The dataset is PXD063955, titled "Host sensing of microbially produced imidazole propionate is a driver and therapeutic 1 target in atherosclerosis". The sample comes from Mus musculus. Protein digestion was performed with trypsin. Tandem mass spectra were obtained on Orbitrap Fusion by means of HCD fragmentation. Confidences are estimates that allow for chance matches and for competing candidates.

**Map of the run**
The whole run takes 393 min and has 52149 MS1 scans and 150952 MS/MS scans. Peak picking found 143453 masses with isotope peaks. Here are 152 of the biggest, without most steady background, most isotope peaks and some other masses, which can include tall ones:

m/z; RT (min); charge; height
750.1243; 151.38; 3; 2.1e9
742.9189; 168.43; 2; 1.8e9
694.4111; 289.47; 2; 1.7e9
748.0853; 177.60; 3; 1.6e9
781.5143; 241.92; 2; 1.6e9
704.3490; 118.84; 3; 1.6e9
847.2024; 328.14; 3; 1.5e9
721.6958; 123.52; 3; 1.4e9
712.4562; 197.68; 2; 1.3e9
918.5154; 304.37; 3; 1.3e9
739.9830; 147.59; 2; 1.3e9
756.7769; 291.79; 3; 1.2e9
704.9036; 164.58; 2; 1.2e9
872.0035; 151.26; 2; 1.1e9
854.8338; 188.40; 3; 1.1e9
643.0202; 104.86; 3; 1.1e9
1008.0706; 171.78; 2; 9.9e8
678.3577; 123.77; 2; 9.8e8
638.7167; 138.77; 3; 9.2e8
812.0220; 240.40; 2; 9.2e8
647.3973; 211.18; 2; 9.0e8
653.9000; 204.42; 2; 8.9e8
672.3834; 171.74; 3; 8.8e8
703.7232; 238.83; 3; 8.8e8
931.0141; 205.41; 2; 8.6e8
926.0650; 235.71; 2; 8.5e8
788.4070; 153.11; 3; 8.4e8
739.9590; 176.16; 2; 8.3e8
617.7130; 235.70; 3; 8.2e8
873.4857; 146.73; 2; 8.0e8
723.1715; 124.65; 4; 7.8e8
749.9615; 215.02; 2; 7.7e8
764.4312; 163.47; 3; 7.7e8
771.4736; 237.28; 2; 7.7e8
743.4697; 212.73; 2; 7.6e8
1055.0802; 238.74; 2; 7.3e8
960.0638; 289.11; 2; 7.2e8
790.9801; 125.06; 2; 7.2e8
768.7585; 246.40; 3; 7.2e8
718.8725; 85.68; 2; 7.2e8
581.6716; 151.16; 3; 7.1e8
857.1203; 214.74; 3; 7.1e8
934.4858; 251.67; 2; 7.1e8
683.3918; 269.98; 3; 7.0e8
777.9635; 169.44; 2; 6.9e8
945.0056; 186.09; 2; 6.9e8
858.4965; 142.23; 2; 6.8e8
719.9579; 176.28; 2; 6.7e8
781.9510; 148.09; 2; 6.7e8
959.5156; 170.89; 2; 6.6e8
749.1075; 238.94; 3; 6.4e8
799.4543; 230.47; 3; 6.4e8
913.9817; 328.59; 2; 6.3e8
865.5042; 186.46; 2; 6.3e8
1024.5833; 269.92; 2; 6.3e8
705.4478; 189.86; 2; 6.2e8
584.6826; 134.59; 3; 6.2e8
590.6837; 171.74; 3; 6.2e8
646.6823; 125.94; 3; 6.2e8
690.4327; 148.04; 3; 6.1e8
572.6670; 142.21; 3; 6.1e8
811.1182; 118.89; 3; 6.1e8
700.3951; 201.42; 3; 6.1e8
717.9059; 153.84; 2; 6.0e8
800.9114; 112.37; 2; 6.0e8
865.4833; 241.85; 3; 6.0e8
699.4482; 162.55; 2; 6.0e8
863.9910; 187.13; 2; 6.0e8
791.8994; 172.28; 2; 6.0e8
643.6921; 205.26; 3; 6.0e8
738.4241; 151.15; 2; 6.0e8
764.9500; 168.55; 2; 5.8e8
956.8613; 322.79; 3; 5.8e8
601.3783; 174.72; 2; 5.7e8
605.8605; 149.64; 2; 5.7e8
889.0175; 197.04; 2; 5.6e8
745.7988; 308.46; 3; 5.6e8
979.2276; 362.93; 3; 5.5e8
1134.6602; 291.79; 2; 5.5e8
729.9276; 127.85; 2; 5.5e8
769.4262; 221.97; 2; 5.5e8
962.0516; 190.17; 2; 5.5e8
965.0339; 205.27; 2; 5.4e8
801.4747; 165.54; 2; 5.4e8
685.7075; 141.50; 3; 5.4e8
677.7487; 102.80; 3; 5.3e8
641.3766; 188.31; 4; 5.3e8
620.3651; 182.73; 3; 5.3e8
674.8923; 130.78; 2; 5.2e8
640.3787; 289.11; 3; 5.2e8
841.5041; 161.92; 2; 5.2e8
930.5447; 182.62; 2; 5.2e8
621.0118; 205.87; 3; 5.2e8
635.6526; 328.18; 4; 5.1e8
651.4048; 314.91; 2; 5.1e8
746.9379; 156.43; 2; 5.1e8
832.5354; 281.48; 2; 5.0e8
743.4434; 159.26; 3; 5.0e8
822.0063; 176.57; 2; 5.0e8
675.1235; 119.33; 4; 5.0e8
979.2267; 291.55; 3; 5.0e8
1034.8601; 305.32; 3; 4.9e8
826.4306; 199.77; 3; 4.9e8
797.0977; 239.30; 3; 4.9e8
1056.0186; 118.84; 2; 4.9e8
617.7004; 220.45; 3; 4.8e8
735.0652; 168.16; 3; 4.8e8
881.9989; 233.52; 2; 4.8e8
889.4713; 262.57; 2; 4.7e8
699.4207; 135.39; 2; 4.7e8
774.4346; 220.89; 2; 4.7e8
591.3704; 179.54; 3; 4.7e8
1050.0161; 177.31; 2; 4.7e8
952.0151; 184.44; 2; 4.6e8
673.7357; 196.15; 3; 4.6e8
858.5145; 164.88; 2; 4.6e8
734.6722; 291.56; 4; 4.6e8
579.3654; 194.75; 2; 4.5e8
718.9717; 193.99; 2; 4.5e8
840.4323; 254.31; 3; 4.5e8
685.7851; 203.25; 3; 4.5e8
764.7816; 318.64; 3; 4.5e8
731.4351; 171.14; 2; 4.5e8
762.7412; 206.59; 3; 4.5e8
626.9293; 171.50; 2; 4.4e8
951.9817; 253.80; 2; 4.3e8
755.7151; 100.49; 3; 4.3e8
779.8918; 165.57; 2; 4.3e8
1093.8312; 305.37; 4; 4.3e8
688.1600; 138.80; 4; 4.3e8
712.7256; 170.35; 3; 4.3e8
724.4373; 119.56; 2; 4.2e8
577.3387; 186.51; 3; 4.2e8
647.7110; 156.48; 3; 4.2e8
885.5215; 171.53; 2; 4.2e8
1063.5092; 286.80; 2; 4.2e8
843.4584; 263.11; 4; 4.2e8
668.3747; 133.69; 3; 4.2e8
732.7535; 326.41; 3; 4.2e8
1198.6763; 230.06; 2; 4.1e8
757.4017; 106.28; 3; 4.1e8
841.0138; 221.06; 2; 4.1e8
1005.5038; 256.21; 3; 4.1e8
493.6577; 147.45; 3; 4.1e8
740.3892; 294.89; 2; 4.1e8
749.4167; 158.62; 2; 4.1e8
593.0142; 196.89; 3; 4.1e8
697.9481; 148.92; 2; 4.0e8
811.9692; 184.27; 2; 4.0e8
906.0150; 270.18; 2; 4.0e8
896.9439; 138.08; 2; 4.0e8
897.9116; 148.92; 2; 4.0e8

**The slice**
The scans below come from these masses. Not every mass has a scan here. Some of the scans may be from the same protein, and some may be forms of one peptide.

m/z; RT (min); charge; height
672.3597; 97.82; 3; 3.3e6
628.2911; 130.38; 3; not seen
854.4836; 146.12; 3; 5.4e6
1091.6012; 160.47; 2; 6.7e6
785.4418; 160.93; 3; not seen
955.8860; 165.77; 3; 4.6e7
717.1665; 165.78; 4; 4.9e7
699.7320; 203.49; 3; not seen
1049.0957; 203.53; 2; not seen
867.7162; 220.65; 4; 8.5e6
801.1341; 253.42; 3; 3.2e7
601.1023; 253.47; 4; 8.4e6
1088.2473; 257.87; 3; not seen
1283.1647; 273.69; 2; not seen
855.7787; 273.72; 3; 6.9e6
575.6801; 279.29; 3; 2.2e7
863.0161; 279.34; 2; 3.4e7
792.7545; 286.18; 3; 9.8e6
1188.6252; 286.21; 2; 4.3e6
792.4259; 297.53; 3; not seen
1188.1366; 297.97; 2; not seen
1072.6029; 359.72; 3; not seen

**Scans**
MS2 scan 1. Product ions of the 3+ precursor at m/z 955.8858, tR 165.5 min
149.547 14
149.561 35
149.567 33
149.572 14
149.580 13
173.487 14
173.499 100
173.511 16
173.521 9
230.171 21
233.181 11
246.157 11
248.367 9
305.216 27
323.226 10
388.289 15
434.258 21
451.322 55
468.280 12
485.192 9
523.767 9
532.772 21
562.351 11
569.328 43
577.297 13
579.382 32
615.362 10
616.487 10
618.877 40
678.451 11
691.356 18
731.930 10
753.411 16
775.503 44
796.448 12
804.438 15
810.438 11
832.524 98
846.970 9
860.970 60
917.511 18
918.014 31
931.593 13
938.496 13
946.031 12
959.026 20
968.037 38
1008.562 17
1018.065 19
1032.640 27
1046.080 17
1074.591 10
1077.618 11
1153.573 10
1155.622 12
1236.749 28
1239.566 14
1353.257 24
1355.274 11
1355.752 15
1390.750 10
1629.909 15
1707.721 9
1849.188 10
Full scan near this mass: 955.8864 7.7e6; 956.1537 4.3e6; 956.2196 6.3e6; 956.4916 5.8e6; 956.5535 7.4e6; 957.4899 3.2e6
Candidate: (+304.21)-EAGELK(+304.21)PEEEITVGPVQK(+304.21) (firm, 99%)
Protein: Coatomer subunit beta (Copb1, Q9JIF7)
Annotated peaks:
305.216,tag ion
434.258,b1
451.322,y1
485.192,int(PEEE)
562.351,y2-NH3
579.382,y2
618.877,b6 2+
678.451,y3
691.356,b4
731.930,b8 2+
775.503,y4
796.448,b9 2+
804.438,b5
832.524,y5
860.970,b10 2+
917.511,b11 2+
918.014,b11 2+ M+1
931.593,y6
959.026,b12-H2O 2+
968.037,b12 2+
1008.562,b13-H2O 2+
1032.640,y7
1046.080,b14 2+
1236.749,b6
1629.909,y12

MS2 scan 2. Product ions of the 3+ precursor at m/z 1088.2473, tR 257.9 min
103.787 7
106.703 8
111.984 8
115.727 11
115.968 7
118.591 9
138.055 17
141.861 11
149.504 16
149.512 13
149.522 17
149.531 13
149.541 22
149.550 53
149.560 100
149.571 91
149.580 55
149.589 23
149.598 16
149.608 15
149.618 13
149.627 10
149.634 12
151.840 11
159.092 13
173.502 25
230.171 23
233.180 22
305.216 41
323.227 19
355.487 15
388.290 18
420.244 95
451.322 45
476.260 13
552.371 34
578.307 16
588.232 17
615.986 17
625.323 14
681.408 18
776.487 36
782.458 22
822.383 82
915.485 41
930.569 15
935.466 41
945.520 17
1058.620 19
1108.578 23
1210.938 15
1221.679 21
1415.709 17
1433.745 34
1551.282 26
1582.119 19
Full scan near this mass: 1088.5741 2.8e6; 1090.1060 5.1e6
Candidate: (+304.21)-N(+0.98)GTEDLPYAMK(+304.21)PIDYYTETK(+304.21) (good, 90%)
Protein: Sterol-4-alpha-carboxylate 3-dehydrogenase, decarboxylating (Nsdhl, Q9R1J0)
Annotated peaks:
305.216,tag ion
420.244,b1
451.322,y1
552.371,y2
578.307,b3
681.408,y3
782.458,y4
822.383,b5
915.485,b11 2+
935.466,b6
945.520,y5
1108.578,y6
1433.745,y9

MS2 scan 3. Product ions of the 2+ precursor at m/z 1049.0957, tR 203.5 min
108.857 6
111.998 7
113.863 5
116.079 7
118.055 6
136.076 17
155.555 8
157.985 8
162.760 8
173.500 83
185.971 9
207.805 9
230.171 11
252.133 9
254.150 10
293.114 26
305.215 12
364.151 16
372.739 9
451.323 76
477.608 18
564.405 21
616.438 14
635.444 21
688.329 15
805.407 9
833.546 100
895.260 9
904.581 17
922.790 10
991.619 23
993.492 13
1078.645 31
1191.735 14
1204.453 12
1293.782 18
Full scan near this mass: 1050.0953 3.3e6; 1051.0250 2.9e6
Candidate: YEAAGTLVTLSSAPTAIK(+304.21) (firm, 99%)
Protein: Coatomer subunit beta (Copb1, Q9JIF7)
Annotated peaks:
136.076,Imm-Y
293.114,b2
305.215,tag ion
364.151,b3
451.323,y1
564.405,y2
635.444,y3
688.329,b7-H2O
805.407,b8
833.546,y5
904.581,y6
991.619,y7
1078.645,y8
1191.735,y9

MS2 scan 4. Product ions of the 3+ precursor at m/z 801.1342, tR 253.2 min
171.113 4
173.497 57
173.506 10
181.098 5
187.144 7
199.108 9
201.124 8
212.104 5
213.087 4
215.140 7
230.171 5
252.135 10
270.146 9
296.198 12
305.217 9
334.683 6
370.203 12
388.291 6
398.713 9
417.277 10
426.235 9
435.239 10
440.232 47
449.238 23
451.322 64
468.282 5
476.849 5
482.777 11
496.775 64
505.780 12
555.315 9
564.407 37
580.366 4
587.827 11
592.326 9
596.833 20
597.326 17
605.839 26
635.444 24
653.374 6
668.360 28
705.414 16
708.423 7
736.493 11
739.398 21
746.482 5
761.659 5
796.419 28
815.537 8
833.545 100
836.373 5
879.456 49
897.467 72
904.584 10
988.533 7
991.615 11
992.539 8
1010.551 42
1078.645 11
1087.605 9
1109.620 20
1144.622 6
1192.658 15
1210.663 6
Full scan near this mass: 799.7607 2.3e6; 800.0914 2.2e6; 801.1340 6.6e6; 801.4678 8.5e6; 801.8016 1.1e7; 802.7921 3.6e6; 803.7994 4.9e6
Against scan 3, this peptide measures about 304.20 Da heavier. Recurring here: scan 3's y1, y2, y3, y5, y6, y7 and y8. Shifted by that mass: that scan's b2 to 597.326, b3 to 668.360, b8 to 1109.620.
Candidate: (+304.21)-YEAAGTLVTLSSAPTAIK(+304.21) (firm, 99%)
Protein: Coatomer subunit beta (Copb1, Q9JIF7)
Annotated peaks:
171.113,int(PT-CO)
181.098,int(PT-H2O)
187.144,int(TL-CO)
199.108,int(PT)
201.124,int(VT)
215.140,int(TL)
252.135,int(APT-H2O)
270.146,int(APT)
305.217,tag ion
417.277,y5 2+
451.322,y1
468.282,b1
564.407,y2
597.326,b2
635.444,y3
668.360,b3
736.493,y4
739.398,b4
796.419,b5
815.537,y5-H2O
833.545,y5
879.456,b6-H2O
897.467,b6
904.584,y6
991.615,y7
992.539,b7-H2O
1010.551,b7
1078.645,y8
1109.620,b8
1192.658,b9-H2O
1210.663,b9
Likely interfering peptide: (+304.21)-SAELPDAVGPIVQLQEK(+304.21), 3+, precursor 801.47. Ions: y2 580.366, b3 592.326, b4 705.414, y3 708.423, b7 988.533, b8 1087.605, b9 1144.622

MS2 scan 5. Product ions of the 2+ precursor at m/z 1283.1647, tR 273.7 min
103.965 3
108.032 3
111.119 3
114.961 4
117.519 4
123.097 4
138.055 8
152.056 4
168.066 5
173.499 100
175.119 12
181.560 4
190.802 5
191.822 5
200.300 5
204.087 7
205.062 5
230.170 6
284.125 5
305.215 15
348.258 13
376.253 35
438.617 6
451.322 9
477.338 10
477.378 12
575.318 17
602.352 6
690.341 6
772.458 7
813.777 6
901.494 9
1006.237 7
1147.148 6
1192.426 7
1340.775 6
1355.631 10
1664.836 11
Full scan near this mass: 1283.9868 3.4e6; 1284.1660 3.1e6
Candidate: (+304.21)-APEGIEPLVYLC(+57.02)QTDTEAVR (good, 90%)
Protein: Rho family-interacting cell polarization regulator 1 (Ripor1, Q68FE6)
Annotated peaks:
175.119,y1
284.125,int(PEG)
305.215,tag ion
348.258,a1
376.253,b1
575.318,y5
602.352,b3
690.341,y6
772.458,b5
901.494,b6
1355.631,y11
1664.836,y14

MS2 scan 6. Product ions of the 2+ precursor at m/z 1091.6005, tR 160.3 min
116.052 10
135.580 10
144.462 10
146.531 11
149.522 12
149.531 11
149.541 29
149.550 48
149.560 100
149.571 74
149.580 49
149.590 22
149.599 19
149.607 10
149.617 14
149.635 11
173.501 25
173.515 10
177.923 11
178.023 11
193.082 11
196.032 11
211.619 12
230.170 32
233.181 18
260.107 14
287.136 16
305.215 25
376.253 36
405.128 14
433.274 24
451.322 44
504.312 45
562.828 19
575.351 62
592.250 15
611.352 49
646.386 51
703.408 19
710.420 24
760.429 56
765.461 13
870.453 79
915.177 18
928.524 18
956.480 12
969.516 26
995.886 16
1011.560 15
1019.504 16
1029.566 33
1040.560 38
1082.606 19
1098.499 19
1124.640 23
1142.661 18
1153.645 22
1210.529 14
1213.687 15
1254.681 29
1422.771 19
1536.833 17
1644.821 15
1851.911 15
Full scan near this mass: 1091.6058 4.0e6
Candidate: (+304.21)-AGAAAGGPATLAVC(+57.02)VC(+57.02)K(+304.21) (firm, 99%)
Protein: Insulin-like growth factor-binding protein 7 (Igfbp7, Q61581)
Annotated peaks:
260.107,int(VC(+57.02))
305.215,tag ion
376.253,b1
433.274,b2
451.322,y1
504.312,b3
575.351,b4
611.352,y2
646.386,b5
703.408,b6
710.420,y3
760.429,b7
870.453,y4
928.524,b9
969.516,y5
1011.560,b10-H2O
1029.566,b10
1040.560,y6
1082.606,p-H2O 2+
1124.640,b11-H2O
1142.661,b11
1153.645,y7
1213.687,b12
1254.681,y8
1422.771,y10
1536.833,y12

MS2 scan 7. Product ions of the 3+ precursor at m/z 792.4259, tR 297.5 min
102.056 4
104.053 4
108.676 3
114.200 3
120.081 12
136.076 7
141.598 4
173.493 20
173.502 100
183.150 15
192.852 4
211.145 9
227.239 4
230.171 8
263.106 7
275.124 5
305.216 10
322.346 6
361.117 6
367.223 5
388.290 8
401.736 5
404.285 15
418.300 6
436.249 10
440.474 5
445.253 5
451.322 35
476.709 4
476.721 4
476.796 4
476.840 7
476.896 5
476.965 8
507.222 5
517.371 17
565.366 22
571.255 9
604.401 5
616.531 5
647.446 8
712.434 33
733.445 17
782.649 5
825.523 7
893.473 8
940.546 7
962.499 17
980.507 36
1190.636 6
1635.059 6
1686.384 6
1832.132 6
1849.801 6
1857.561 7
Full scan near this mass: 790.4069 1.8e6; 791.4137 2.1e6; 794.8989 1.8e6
Candidate: (+304.21)-VLSEC(+57.02)SPLMNDIFNK(+304.21) (firm, 99%)
Protein: Coatomer subunit beta (Copb1, Q9JIF7)
Annotated peaks:
102.056,Imm-E
104.053,Imm-M
120.081,Imm-F
183.150,int(PL-CO)
211.145,int(PL)
305.216,tag ion
361.117,int(MND)
404.285,b1
451.322,y1
517.371,b2
565.366,y2
571.255,int(PLMND)
604.401,b3
712.434,y3
733.445,b4
825.523,y4
893.473,b5
940.546,y5
962.499,b6-H2O
980.507,b6
1190.636,b8

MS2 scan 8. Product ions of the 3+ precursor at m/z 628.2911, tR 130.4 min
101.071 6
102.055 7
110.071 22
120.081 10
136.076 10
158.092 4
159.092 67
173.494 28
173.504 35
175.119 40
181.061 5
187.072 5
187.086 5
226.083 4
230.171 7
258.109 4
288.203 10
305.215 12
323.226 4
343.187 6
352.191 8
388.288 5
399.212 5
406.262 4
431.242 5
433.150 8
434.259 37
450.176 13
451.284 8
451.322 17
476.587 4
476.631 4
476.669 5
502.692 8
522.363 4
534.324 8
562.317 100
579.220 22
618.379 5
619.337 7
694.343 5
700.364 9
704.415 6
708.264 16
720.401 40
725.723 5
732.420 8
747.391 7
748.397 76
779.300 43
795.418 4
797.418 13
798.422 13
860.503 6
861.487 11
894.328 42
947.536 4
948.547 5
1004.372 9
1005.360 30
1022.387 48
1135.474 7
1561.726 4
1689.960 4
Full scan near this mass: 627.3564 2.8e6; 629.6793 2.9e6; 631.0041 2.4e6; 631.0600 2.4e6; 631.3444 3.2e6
Candidate: (+304.21)-EQWIQDAEEC(+57.02)DR (firm, 99%)
Protein: Pre-mRNA-processing factor 6 (Prpf6, Q91YR7)
Annotated peaks:
101.071,Imm-Q
102.055,Imm-E
158.092,y1-NH3
159.092,Imm-W
175.119,y1
187.072,int(DA)
305.215,tag ion
406.262,a1
433.150,y3-NH3
434.259,b1
450.176,y3
502.692,y8-H2O 2+
534.324,a2
562.317,b2
579.220,y4
708.264,y5
720.401,a3
748.397,b3
779.300,y6
861.487,b4
894.328,y7
1004.372,y8-H2O
1005.360,y8-NH3
1022.387,y8
1135.474,y9

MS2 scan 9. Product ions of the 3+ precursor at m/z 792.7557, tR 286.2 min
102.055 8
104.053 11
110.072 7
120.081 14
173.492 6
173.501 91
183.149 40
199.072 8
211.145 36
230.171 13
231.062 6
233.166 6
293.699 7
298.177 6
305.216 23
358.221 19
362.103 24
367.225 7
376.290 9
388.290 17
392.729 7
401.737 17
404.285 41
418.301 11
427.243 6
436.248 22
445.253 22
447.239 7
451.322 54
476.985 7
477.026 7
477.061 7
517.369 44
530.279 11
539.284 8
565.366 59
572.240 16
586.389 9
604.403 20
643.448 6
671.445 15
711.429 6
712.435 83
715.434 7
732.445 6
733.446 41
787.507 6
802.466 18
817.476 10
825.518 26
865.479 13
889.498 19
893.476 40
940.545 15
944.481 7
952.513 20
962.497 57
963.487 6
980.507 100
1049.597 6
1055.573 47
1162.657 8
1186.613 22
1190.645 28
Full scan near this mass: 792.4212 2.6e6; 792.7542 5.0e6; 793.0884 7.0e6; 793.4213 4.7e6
Relative to scan 7, this peptide measures about 0.99 Da heavier. Shared peaks include that scan's b5, b6, b8, y1, y2, y3, y4 and y5.
Candidate: (+304.21)-VLSEC(+57.02)SPLMN(+0.98)DIFNK(+304.21) (firm, 99%)
Protein: Coatomer subunit beta (Copb1, Q9JIF7)
Annotated peaks:
102.055,Imm-E
104.053,Imm-M
120.081,Imm-F
183.149,int(PL-CO)
211.145,int(PL)
231.062,int(N(+0.98)D)
298.177,int(SPL)
305.216,tag ion
362.103,int(MN(+0.98)D)
376.290,a1
404.285,b1
451.322,y1
517.369,b2
565.366,y2
572.240,int(PLMN(+0.98)D)
586.389,b3-H2O
604.403,b3
712.435,y3
715.434,b4-H2O
733.446,b4
825.518,y4
865.479,a5
893.476,b5
940.545,y5
952.513,a6
962.497,b6-H2O
980.507,b6
1055.573,y6
1162.657,a8
1186.613,y7
1190.645,b8

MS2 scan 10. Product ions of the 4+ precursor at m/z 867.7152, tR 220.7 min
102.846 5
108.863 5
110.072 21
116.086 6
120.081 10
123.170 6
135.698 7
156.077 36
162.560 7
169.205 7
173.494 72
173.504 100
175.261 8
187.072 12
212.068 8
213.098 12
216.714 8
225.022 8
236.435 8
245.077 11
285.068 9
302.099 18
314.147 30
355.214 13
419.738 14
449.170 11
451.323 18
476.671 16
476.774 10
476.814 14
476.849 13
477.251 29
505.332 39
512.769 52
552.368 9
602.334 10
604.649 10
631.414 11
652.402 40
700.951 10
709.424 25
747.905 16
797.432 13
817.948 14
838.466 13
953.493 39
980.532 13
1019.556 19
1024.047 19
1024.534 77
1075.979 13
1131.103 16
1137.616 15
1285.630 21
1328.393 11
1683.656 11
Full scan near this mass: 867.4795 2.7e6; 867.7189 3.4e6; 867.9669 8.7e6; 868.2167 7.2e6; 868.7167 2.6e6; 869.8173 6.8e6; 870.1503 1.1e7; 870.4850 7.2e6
Candidate: (+304.21)-SIFGEDALANVSIEK(+304.21)PVHQGPDAAVTGH (good, 90%)
Protein: Coatomer subunit beta (Copb1, Q9JIF7)
Annotated peaks:
110.072,Imm-H
120.081,Imm-F
156.077,y1
213.098,y2
302.099,int(GED)
314.147,y3
449.170,int(FGED)
505.332,b2
652.402,b3
709.424,b4
838.466,b5
953.493,b6
980.532,y16 2+
1024.047,y17 2+
1024.534,b7
1137.616,b8
1285.630,y13

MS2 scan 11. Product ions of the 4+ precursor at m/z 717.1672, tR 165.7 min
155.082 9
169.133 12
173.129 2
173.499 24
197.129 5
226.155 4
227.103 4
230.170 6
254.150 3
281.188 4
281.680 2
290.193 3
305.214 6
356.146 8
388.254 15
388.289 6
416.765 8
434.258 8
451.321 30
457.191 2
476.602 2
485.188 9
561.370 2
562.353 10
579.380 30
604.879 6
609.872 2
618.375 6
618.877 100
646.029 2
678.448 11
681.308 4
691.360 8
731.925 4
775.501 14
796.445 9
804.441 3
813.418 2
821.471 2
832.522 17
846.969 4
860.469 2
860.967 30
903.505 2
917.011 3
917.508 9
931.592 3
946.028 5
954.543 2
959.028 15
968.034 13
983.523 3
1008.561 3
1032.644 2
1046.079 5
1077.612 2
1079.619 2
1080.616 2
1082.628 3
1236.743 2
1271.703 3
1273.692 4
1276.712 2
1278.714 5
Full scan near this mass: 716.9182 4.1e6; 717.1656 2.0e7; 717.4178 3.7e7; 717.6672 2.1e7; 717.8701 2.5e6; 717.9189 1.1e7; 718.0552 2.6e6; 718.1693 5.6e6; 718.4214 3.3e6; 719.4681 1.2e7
Same neutral mass as scan 1, at another charge and at about the same time. The peaks in common include scan 1's b14 2+, y1, y2, y3, y4, y5, y6 and y7.
Candidate: (+304.21)-EAGELK(+304.21)PEEEITVGPVQK(+304.21) (firm, 99%)
Protein: Coatomer subunit beta (Copb1, Q9JIF7)
Annotated peaks:
155.082,int(GP)
169.133,int(PV-CO)
197.129,int(PV)
227.103,int(PE)
254.150,int(VGP)
281.680,y2-NH3 2+
290.193,y2 2+
305.214,tag ion
356.146,int(PEE)
388.254,y4 2+
416.765,y5 2+
434.258,b1
451.321,y1
485.188,int(PEEE)
561.370,y2-H2O
562.353,y2-NH3
579.380,y2
609.872,b6-H2O 2+
618.877,b6 2+
678.448,y3
691.360,b4
731.925,b8 2+
775.501,y4
796.445,b9 2+
804.441,b5
832.522,y5
860.967,b10 2+
917.508,b11 2+
931.592,y6
959.028,b12-H2O 2+
968.034,b12 2+
1008.561,b13-H2O 2+
1032.644,y7
1046.079,b14 2+
1236.743,b6

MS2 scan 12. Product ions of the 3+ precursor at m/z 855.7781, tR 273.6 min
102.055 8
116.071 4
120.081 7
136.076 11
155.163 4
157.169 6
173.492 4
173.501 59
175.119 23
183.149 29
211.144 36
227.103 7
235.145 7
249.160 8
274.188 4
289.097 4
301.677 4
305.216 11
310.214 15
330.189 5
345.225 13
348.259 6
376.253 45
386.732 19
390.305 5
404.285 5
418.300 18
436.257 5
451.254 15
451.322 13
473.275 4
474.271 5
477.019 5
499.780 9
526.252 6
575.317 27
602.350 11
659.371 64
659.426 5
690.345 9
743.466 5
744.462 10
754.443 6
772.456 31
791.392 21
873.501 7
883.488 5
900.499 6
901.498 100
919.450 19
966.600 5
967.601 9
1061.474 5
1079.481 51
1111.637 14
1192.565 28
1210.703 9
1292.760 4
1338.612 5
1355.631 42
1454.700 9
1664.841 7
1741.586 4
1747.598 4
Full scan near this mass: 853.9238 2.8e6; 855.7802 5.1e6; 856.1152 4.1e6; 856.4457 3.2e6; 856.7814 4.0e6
The same neutral mass as scan 5, in a different charge state and at about the same time. Recurring here: scan 5's b3, b5, b6, y1, y5, y6, y11 and y14.
Candidate: (+304.21)-APEGIEPLVYLC(+57.02)QTDTEAVR (firm, 99%)
Protein: Rho family-interacting cell polarization regulator 1 (Ripor1, Q68FE6)
Annotated peaks:
102.055,Imm-E
136.076,Imm-Y
175.119,y1
183.149,int(PL-CO)
211.144,int(PL)
227.103,int(PE)
274.188,y2
289.097,int(C(+57.02)Q)
305.216,tag ion
310.214,int(PLV)
345.225,y3
348.259,a1
376.253,b1
473.275,int(PLVY)
474.271,y4
526.252,int(PEGIE)
575.317,y5
602.350,b3
659.371,b4
690.345,y6
744.462,a5
754.443,b5-H2O
772.456,b5
791.392,y7
873.501,a6
883.488,b6-H2O
901.498,b6
919.450,y8
1061.474,y9-H2O
1079.481,y9
1111.637,b8
1192.565,y10
1210.703,b9
1338.612,y11-NH3
1355.631,y11
1454.700,y12
1664.841,y14

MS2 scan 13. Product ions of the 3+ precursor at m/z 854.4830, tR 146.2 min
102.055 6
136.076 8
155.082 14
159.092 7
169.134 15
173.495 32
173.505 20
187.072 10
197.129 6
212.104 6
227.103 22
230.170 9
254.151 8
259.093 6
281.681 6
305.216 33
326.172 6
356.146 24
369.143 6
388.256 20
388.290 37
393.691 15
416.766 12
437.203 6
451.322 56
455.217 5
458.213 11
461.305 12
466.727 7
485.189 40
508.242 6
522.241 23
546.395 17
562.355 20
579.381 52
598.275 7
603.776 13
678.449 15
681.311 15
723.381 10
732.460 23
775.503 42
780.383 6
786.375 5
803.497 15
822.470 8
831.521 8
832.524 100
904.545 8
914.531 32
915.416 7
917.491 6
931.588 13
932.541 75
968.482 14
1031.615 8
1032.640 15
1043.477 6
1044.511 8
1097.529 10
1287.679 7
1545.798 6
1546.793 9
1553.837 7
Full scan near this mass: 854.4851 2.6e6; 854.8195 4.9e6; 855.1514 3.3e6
Compared with scan 1, the neutral mass is about 304.21 Da lighter. Shared peaks include scan 1's y1, y2, y3, y4, y5, y6 and y7. Moved by the same mass: that scan's b6 to 932.541.
Candidate: EAGELK(+304.21)PEEEITVGPVQK(+304.21) (firm, 99%)
Protein: Coatomer subunit beta (Copb1, Q9JIF7)
Annotated peaks:
102.055,a1
155.082,int(GP)
169.134,int(PV-CO)
187.072,int(GE)
197.129,int(PV)
227.103,int(PE)
254.151,int(VGP)
259.093,int(EE)
281.681,y2-NH3 2+
305.216,tag ion
356.146,int(PEE)
369.143,b4-H2O
388.256,y4 2+
416.766,y5 2+
451.322,y1
485.189,int(PEEE)
546.395,int(LK(+304.21))
562.355,y2-NH3
579.381,y2
598.275,int(PEEEI)
678.449,y3
732.460,int(GELK(+304.21))
775.503,y4
832.524,y5
904.545,a6
914.531,b6-H2O
931.588,y6
932.541,b6
1031.615,y13 2+
1032.640,y7
1287.679,b9

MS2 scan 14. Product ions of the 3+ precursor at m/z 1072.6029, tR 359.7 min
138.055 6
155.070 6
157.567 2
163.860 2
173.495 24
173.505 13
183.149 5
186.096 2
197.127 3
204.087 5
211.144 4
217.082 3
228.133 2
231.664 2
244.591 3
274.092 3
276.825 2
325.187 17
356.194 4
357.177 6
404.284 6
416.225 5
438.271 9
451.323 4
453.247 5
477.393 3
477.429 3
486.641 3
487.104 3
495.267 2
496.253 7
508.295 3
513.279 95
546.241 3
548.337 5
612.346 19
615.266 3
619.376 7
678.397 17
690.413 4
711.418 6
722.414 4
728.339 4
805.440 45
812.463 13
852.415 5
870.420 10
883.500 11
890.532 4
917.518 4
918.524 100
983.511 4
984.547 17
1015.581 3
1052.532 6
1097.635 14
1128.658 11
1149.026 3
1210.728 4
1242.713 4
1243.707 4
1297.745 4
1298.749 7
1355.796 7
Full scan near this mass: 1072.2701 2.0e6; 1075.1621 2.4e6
Candidate: not identified

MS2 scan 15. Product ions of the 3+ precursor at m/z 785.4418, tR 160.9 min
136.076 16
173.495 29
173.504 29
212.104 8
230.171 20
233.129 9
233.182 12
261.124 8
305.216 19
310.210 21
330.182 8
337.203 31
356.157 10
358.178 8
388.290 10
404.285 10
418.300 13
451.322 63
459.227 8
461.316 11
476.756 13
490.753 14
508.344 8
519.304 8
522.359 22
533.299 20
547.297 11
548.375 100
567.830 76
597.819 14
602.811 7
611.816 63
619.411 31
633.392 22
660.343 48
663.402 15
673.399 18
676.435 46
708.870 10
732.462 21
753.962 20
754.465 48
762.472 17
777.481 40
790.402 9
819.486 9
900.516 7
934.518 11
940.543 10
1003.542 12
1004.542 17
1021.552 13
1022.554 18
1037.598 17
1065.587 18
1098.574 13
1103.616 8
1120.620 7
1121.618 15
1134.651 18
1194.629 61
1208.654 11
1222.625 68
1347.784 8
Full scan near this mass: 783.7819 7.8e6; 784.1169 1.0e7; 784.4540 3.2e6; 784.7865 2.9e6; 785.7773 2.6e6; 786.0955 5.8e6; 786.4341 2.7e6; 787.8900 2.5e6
Candidate: (+304.21)-LSQVSDSVSGQTVVDPK(+304.21) (firm, 99%)
Protein: Pre-mRNA-processing factor 6 (Prpf6, Q91YR7)
Annotated peaks:
305.216,tag ion
418.300,b1
451.322,y1
548.375,y2
633.392,b3
663.402,y3
732.462,b4
762.472,y4
819.486,b5
934.518,b6
1003.542,b7-H2O
1021.552,b7
1120.620,b8

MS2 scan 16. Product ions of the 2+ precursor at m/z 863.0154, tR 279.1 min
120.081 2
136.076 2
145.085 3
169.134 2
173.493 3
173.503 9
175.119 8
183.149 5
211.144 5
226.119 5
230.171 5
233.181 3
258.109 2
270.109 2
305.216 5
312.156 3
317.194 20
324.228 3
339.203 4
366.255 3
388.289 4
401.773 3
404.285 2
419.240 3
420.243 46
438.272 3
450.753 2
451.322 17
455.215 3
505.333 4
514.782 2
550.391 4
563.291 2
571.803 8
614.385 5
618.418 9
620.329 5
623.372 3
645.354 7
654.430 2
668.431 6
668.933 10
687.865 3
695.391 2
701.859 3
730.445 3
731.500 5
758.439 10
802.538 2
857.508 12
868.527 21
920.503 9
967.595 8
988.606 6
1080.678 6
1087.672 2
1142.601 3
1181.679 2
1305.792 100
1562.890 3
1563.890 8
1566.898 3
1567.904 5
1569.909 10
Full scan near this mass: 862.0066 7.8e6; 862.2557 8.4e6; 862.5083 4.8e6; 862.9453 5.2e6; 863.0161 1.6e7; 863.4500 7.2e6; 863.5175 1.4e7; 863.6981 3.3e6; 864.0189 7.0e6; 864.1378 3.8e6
Candidate: (+304.21)-DPQLVPILIDAAR (firm, 99%)
Protein: Sterol-4-alpha-carboxylate 3-dehydrogenase, decarboxylating (Nsdhl, Q9R1J0)
Annotated peaks:
175.119,y1
183.149,int(PI-CO)
211.144,int(PI)
226.119,int(PQ)
258.109,int(DAA)
305.216,tag ion
317.194,y3
324.228,int(PIL)
339.203,int(PQL)
420.243,b1
438.272,int(PQLV)
645.354,b3
730.445,a4
758.439,b4
857.508,b5
868.527,y8
967.595,y9
1080.678,y10
1305.792,y12

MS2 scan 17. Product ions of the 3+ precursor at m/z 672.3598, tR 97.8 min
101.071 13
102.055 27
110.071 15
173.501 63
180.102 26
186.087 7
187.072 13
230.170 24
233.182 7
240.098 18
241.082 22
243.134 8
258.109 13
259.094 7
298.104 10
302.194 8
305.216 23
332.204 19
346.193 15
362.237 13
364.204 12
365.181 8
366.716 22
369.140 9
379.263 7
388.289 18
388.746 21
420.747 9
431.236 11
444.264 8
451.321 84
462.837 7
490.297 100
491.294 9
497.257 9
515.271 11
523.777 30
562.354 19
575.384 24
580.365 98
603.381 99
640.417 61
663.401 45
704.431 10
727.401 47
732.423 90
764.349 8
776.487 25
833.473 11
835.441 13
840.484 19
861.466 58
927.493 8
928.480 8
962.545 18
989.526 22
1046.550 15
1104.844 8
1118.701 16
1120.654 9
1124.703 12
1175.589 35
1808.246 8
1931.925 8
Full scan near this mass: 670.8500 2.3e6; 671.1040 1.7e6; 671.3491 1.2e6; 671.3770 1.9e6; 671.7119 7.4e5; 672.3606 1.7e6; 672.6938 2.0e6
Candidate: (+304.21)-GQIEEQGELM(+15.99)EK(+304.21) (firm, 99%)
Protein: Pre-mRNA-processing factor 6 (Prpf6, Q91YR7)
Annotated peaks:
101.071,Imm-Q
102.055,Imm-E
186.087,int(QG)
187.072,int(GE)
240.098,int(EQ-H2O)
241.082,int(EE-H2O)
243.134,int(IE)
258.109,int(EQ)
259.094,int(EE)
305.216,tag ion
332.204,y3-CH4SO 2+
362.237,b1
364.204,y3 2+
388.746,y4-CH4SO 2+
420.747,y4 2+
451.321,y1
490.297,b2
562.354,y2-H2O
575.384,a3
580.365,y2
603.381,b3
663.401,y3-CH4SO
704.431,a4
727.401,y3
732.423,b4
776.487,y4-CH4SO
833.473,a5
840.484,y4
861.466,b5
962.545,y6-CH4SO
989.526,b6
1046.550,b7
1175.589,b8

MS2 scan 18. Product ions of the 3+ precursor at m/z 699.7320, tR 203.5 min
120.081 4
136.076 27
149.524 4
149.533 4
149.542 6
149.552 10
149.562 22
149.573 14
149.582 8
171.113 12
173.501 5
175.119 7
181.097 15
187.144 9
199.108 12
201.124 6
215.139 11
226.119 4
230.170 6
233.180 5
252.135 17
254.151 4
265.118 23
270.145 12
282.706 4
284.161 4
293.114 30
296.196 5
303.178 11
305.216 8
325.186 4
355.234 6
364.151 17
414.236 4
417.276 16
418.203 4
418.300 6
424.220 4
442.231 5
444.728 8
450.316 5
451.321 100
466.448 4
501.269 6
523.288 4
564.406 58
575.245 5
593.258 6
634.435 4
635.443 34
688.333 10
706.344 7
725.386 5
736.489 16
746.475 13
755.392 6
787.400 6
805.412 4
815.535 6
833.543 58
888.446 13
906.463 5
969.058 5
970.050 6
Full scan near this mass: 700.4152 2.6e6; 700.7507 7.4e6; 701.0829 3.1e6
Same neutral mass as scan 3, at another charge and at about the same time. Recurring here: that scan's b2, b3, b8, y1, y2, y3 and y5.
Candidate: YEAAGTLVTLSSAPTAIK(+304.21) (firm, 99%)
Protein: Coatomer subunit beta (Copb1, Q9JIF7)
Annotated peaks:
136.076,Imm-Y
171.113,int(PT-CO)
181.097,int(PT-H2O)
187.144,int(TL-CO)
199.108,int(PT)
201.124,int(VT)
215.139,int(TL)
252.135,int(APT-H2O)
265.118,a2
270.145,int(APT)
282.706,y2 2+
293.114,b2
305.216,tag ion
364.151,b3
417.276,y5 2+
451.321,y1
564.406,y2
575.245,b6-H2O
593.258,b6
635.443,y3
688.333,b7-H2O
706.344,b7
736.489,y4
787.400,b8-H2O
805.412,b8
815.535,y5-H2O
833.543,y5
888.446,b9-H2O
906.463,b9

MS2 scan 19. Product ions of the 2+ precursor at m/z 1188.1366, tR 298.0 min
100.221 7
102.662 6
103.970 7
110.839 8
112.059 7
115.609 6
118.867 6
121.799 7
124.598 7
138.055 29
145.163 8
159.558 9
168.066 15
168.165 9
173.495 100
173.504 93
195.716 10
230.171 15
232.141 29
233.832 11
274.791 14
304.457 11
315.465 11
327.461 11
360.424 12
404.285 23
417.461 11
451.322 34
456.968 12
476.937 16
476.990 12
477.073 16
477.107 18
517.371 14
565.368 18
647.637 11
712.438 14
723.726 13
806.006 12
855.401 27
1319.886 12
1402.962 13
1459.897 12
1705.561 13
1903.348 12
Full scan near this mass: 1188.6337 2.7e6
Same neutral mass as scan 7, in a different charge state and at about the same time. Recurring here: that scan's b1, b2, y1, y2 and y3.
Candidate: (+304.21)-VLSEC(+57.02)SPLMNDIFNK(+304.21) (good, 90%)
Protein: Coatomer subunit beta (Copb1, Q9JIF7)
Annotated peaks:
404.285,b1
451.322,y1
517.371,b2
565.368,y2
712.438,y3

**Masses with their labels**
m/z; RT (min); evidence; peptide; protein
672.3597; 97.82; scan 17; (+304.21)-GQIEEQGELM(+15.99)EK(+304.21); Prpf6
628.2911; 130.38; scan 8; (+304.21)-EQWIQDAEEC(+57.02)DR; Prpf6
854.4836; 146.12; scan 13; EAGELK(+304.21)PEEEITVGPVQK(+304.21); Copb1
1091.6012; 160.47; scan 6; (+304.21)-AGAAAGGPATLAVC(+57.02)VC(+57.02)K(+304.21); Igfbp7
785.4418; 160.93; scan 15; (+304.21)-LSQVSDSVSGQTVVDPK(+304.21); Prpf6
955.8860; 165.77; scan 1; (+304.21)-EAGELK(+304.21)PEEEITVGPVQK(+304.21); Copb1
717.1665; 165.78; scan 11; (+304.21)-EAGELK(+304.21)PEEEITVGPVQK(+304.21); Copb1
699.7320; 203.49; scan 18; YEAAGTLVTLSSAPTAIK(+304.21); Copb1
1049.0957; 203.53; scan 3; YEAAGTLVTLSSAPTAIK(+304.21); Copb1
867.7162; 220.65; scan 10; (+304.21)-SIFGEDALANVSIEK(+304.21)PVHQGPDAAVTGH; Copb1
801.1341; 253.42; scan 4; (+304.21)-YEAAGTLVTLSSAPTAIK(+304.21); Copb1
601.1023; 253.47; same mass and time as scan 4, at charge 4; (+304.21)-YEAAGTLVTLSSAPTAIK(+304.21); Copb1
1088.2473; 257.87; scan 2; (+304.21)-N(+0.98)GTEDLPYAMK(+304.21)PIDYYTETK(+304.21); Nsdhl
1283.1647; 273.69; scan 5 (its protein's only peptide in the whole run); (+304.21)-APEGIEPLVYLC(+57.02)QTDTEAVR; Ripor1 (rests on one peptide)
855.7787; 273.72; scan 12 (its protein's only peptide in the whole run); (+304.21)-APEGIEPLVYLC(+57.02)QTDTEAVR; Ripor1 (rests on one peptide)
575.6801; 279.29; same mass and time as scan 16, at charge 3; (+304.21)-DPQLVPILIDAAR; Nsdhl
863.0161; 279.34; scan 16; (+304.21)-DPQLVPILIDAAR; Nsdhl
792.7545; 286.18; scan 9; (+304.21)-VLSEC(+57.02)SPLMN(+0.98)DIFNK(+304.21); Copb1
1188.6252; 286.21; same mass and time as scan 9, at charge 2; (+304.21)-VLSEC(+57.02)SPLMN(+0.98)DIFNK(+304.21); Copb1
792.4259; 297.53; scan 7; (+304.21)-VLSEC(+57.02)SPLMNDIFNK(+304.21); Copb1
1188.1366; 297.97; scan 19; (+304.21)-VLSEC(+57.02)SPLMNDIFNK(+304.21); Copb1
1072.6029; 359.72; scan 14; unknown; -

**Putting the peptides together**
- Scans 1, 3, 4, 7, 9, 10, 11, 13, 18 and 19: 4 peptides of Coatomer subunit beta (Copb1, Q9JIF7). These scans cover residues 262-279, 496-513, 619-633 and 899-926 of its 953 residues.
- Scans 2 and 16: 2 peptides of Sterol-4-alpha-carboxylate 3-dehydrogenase, decarboxylating (Nsdhl, Q9R1J0). These scans cover residues 146-165 and 197-209 of its 362 residues.
- Scans 8, 15 and 17: 3 peptides of Pre-mRNA-processing factor 6 (Prpf6, Q91YR7). These scans cover residues 255-271, 504-515 and 716-727 of its 941 residues.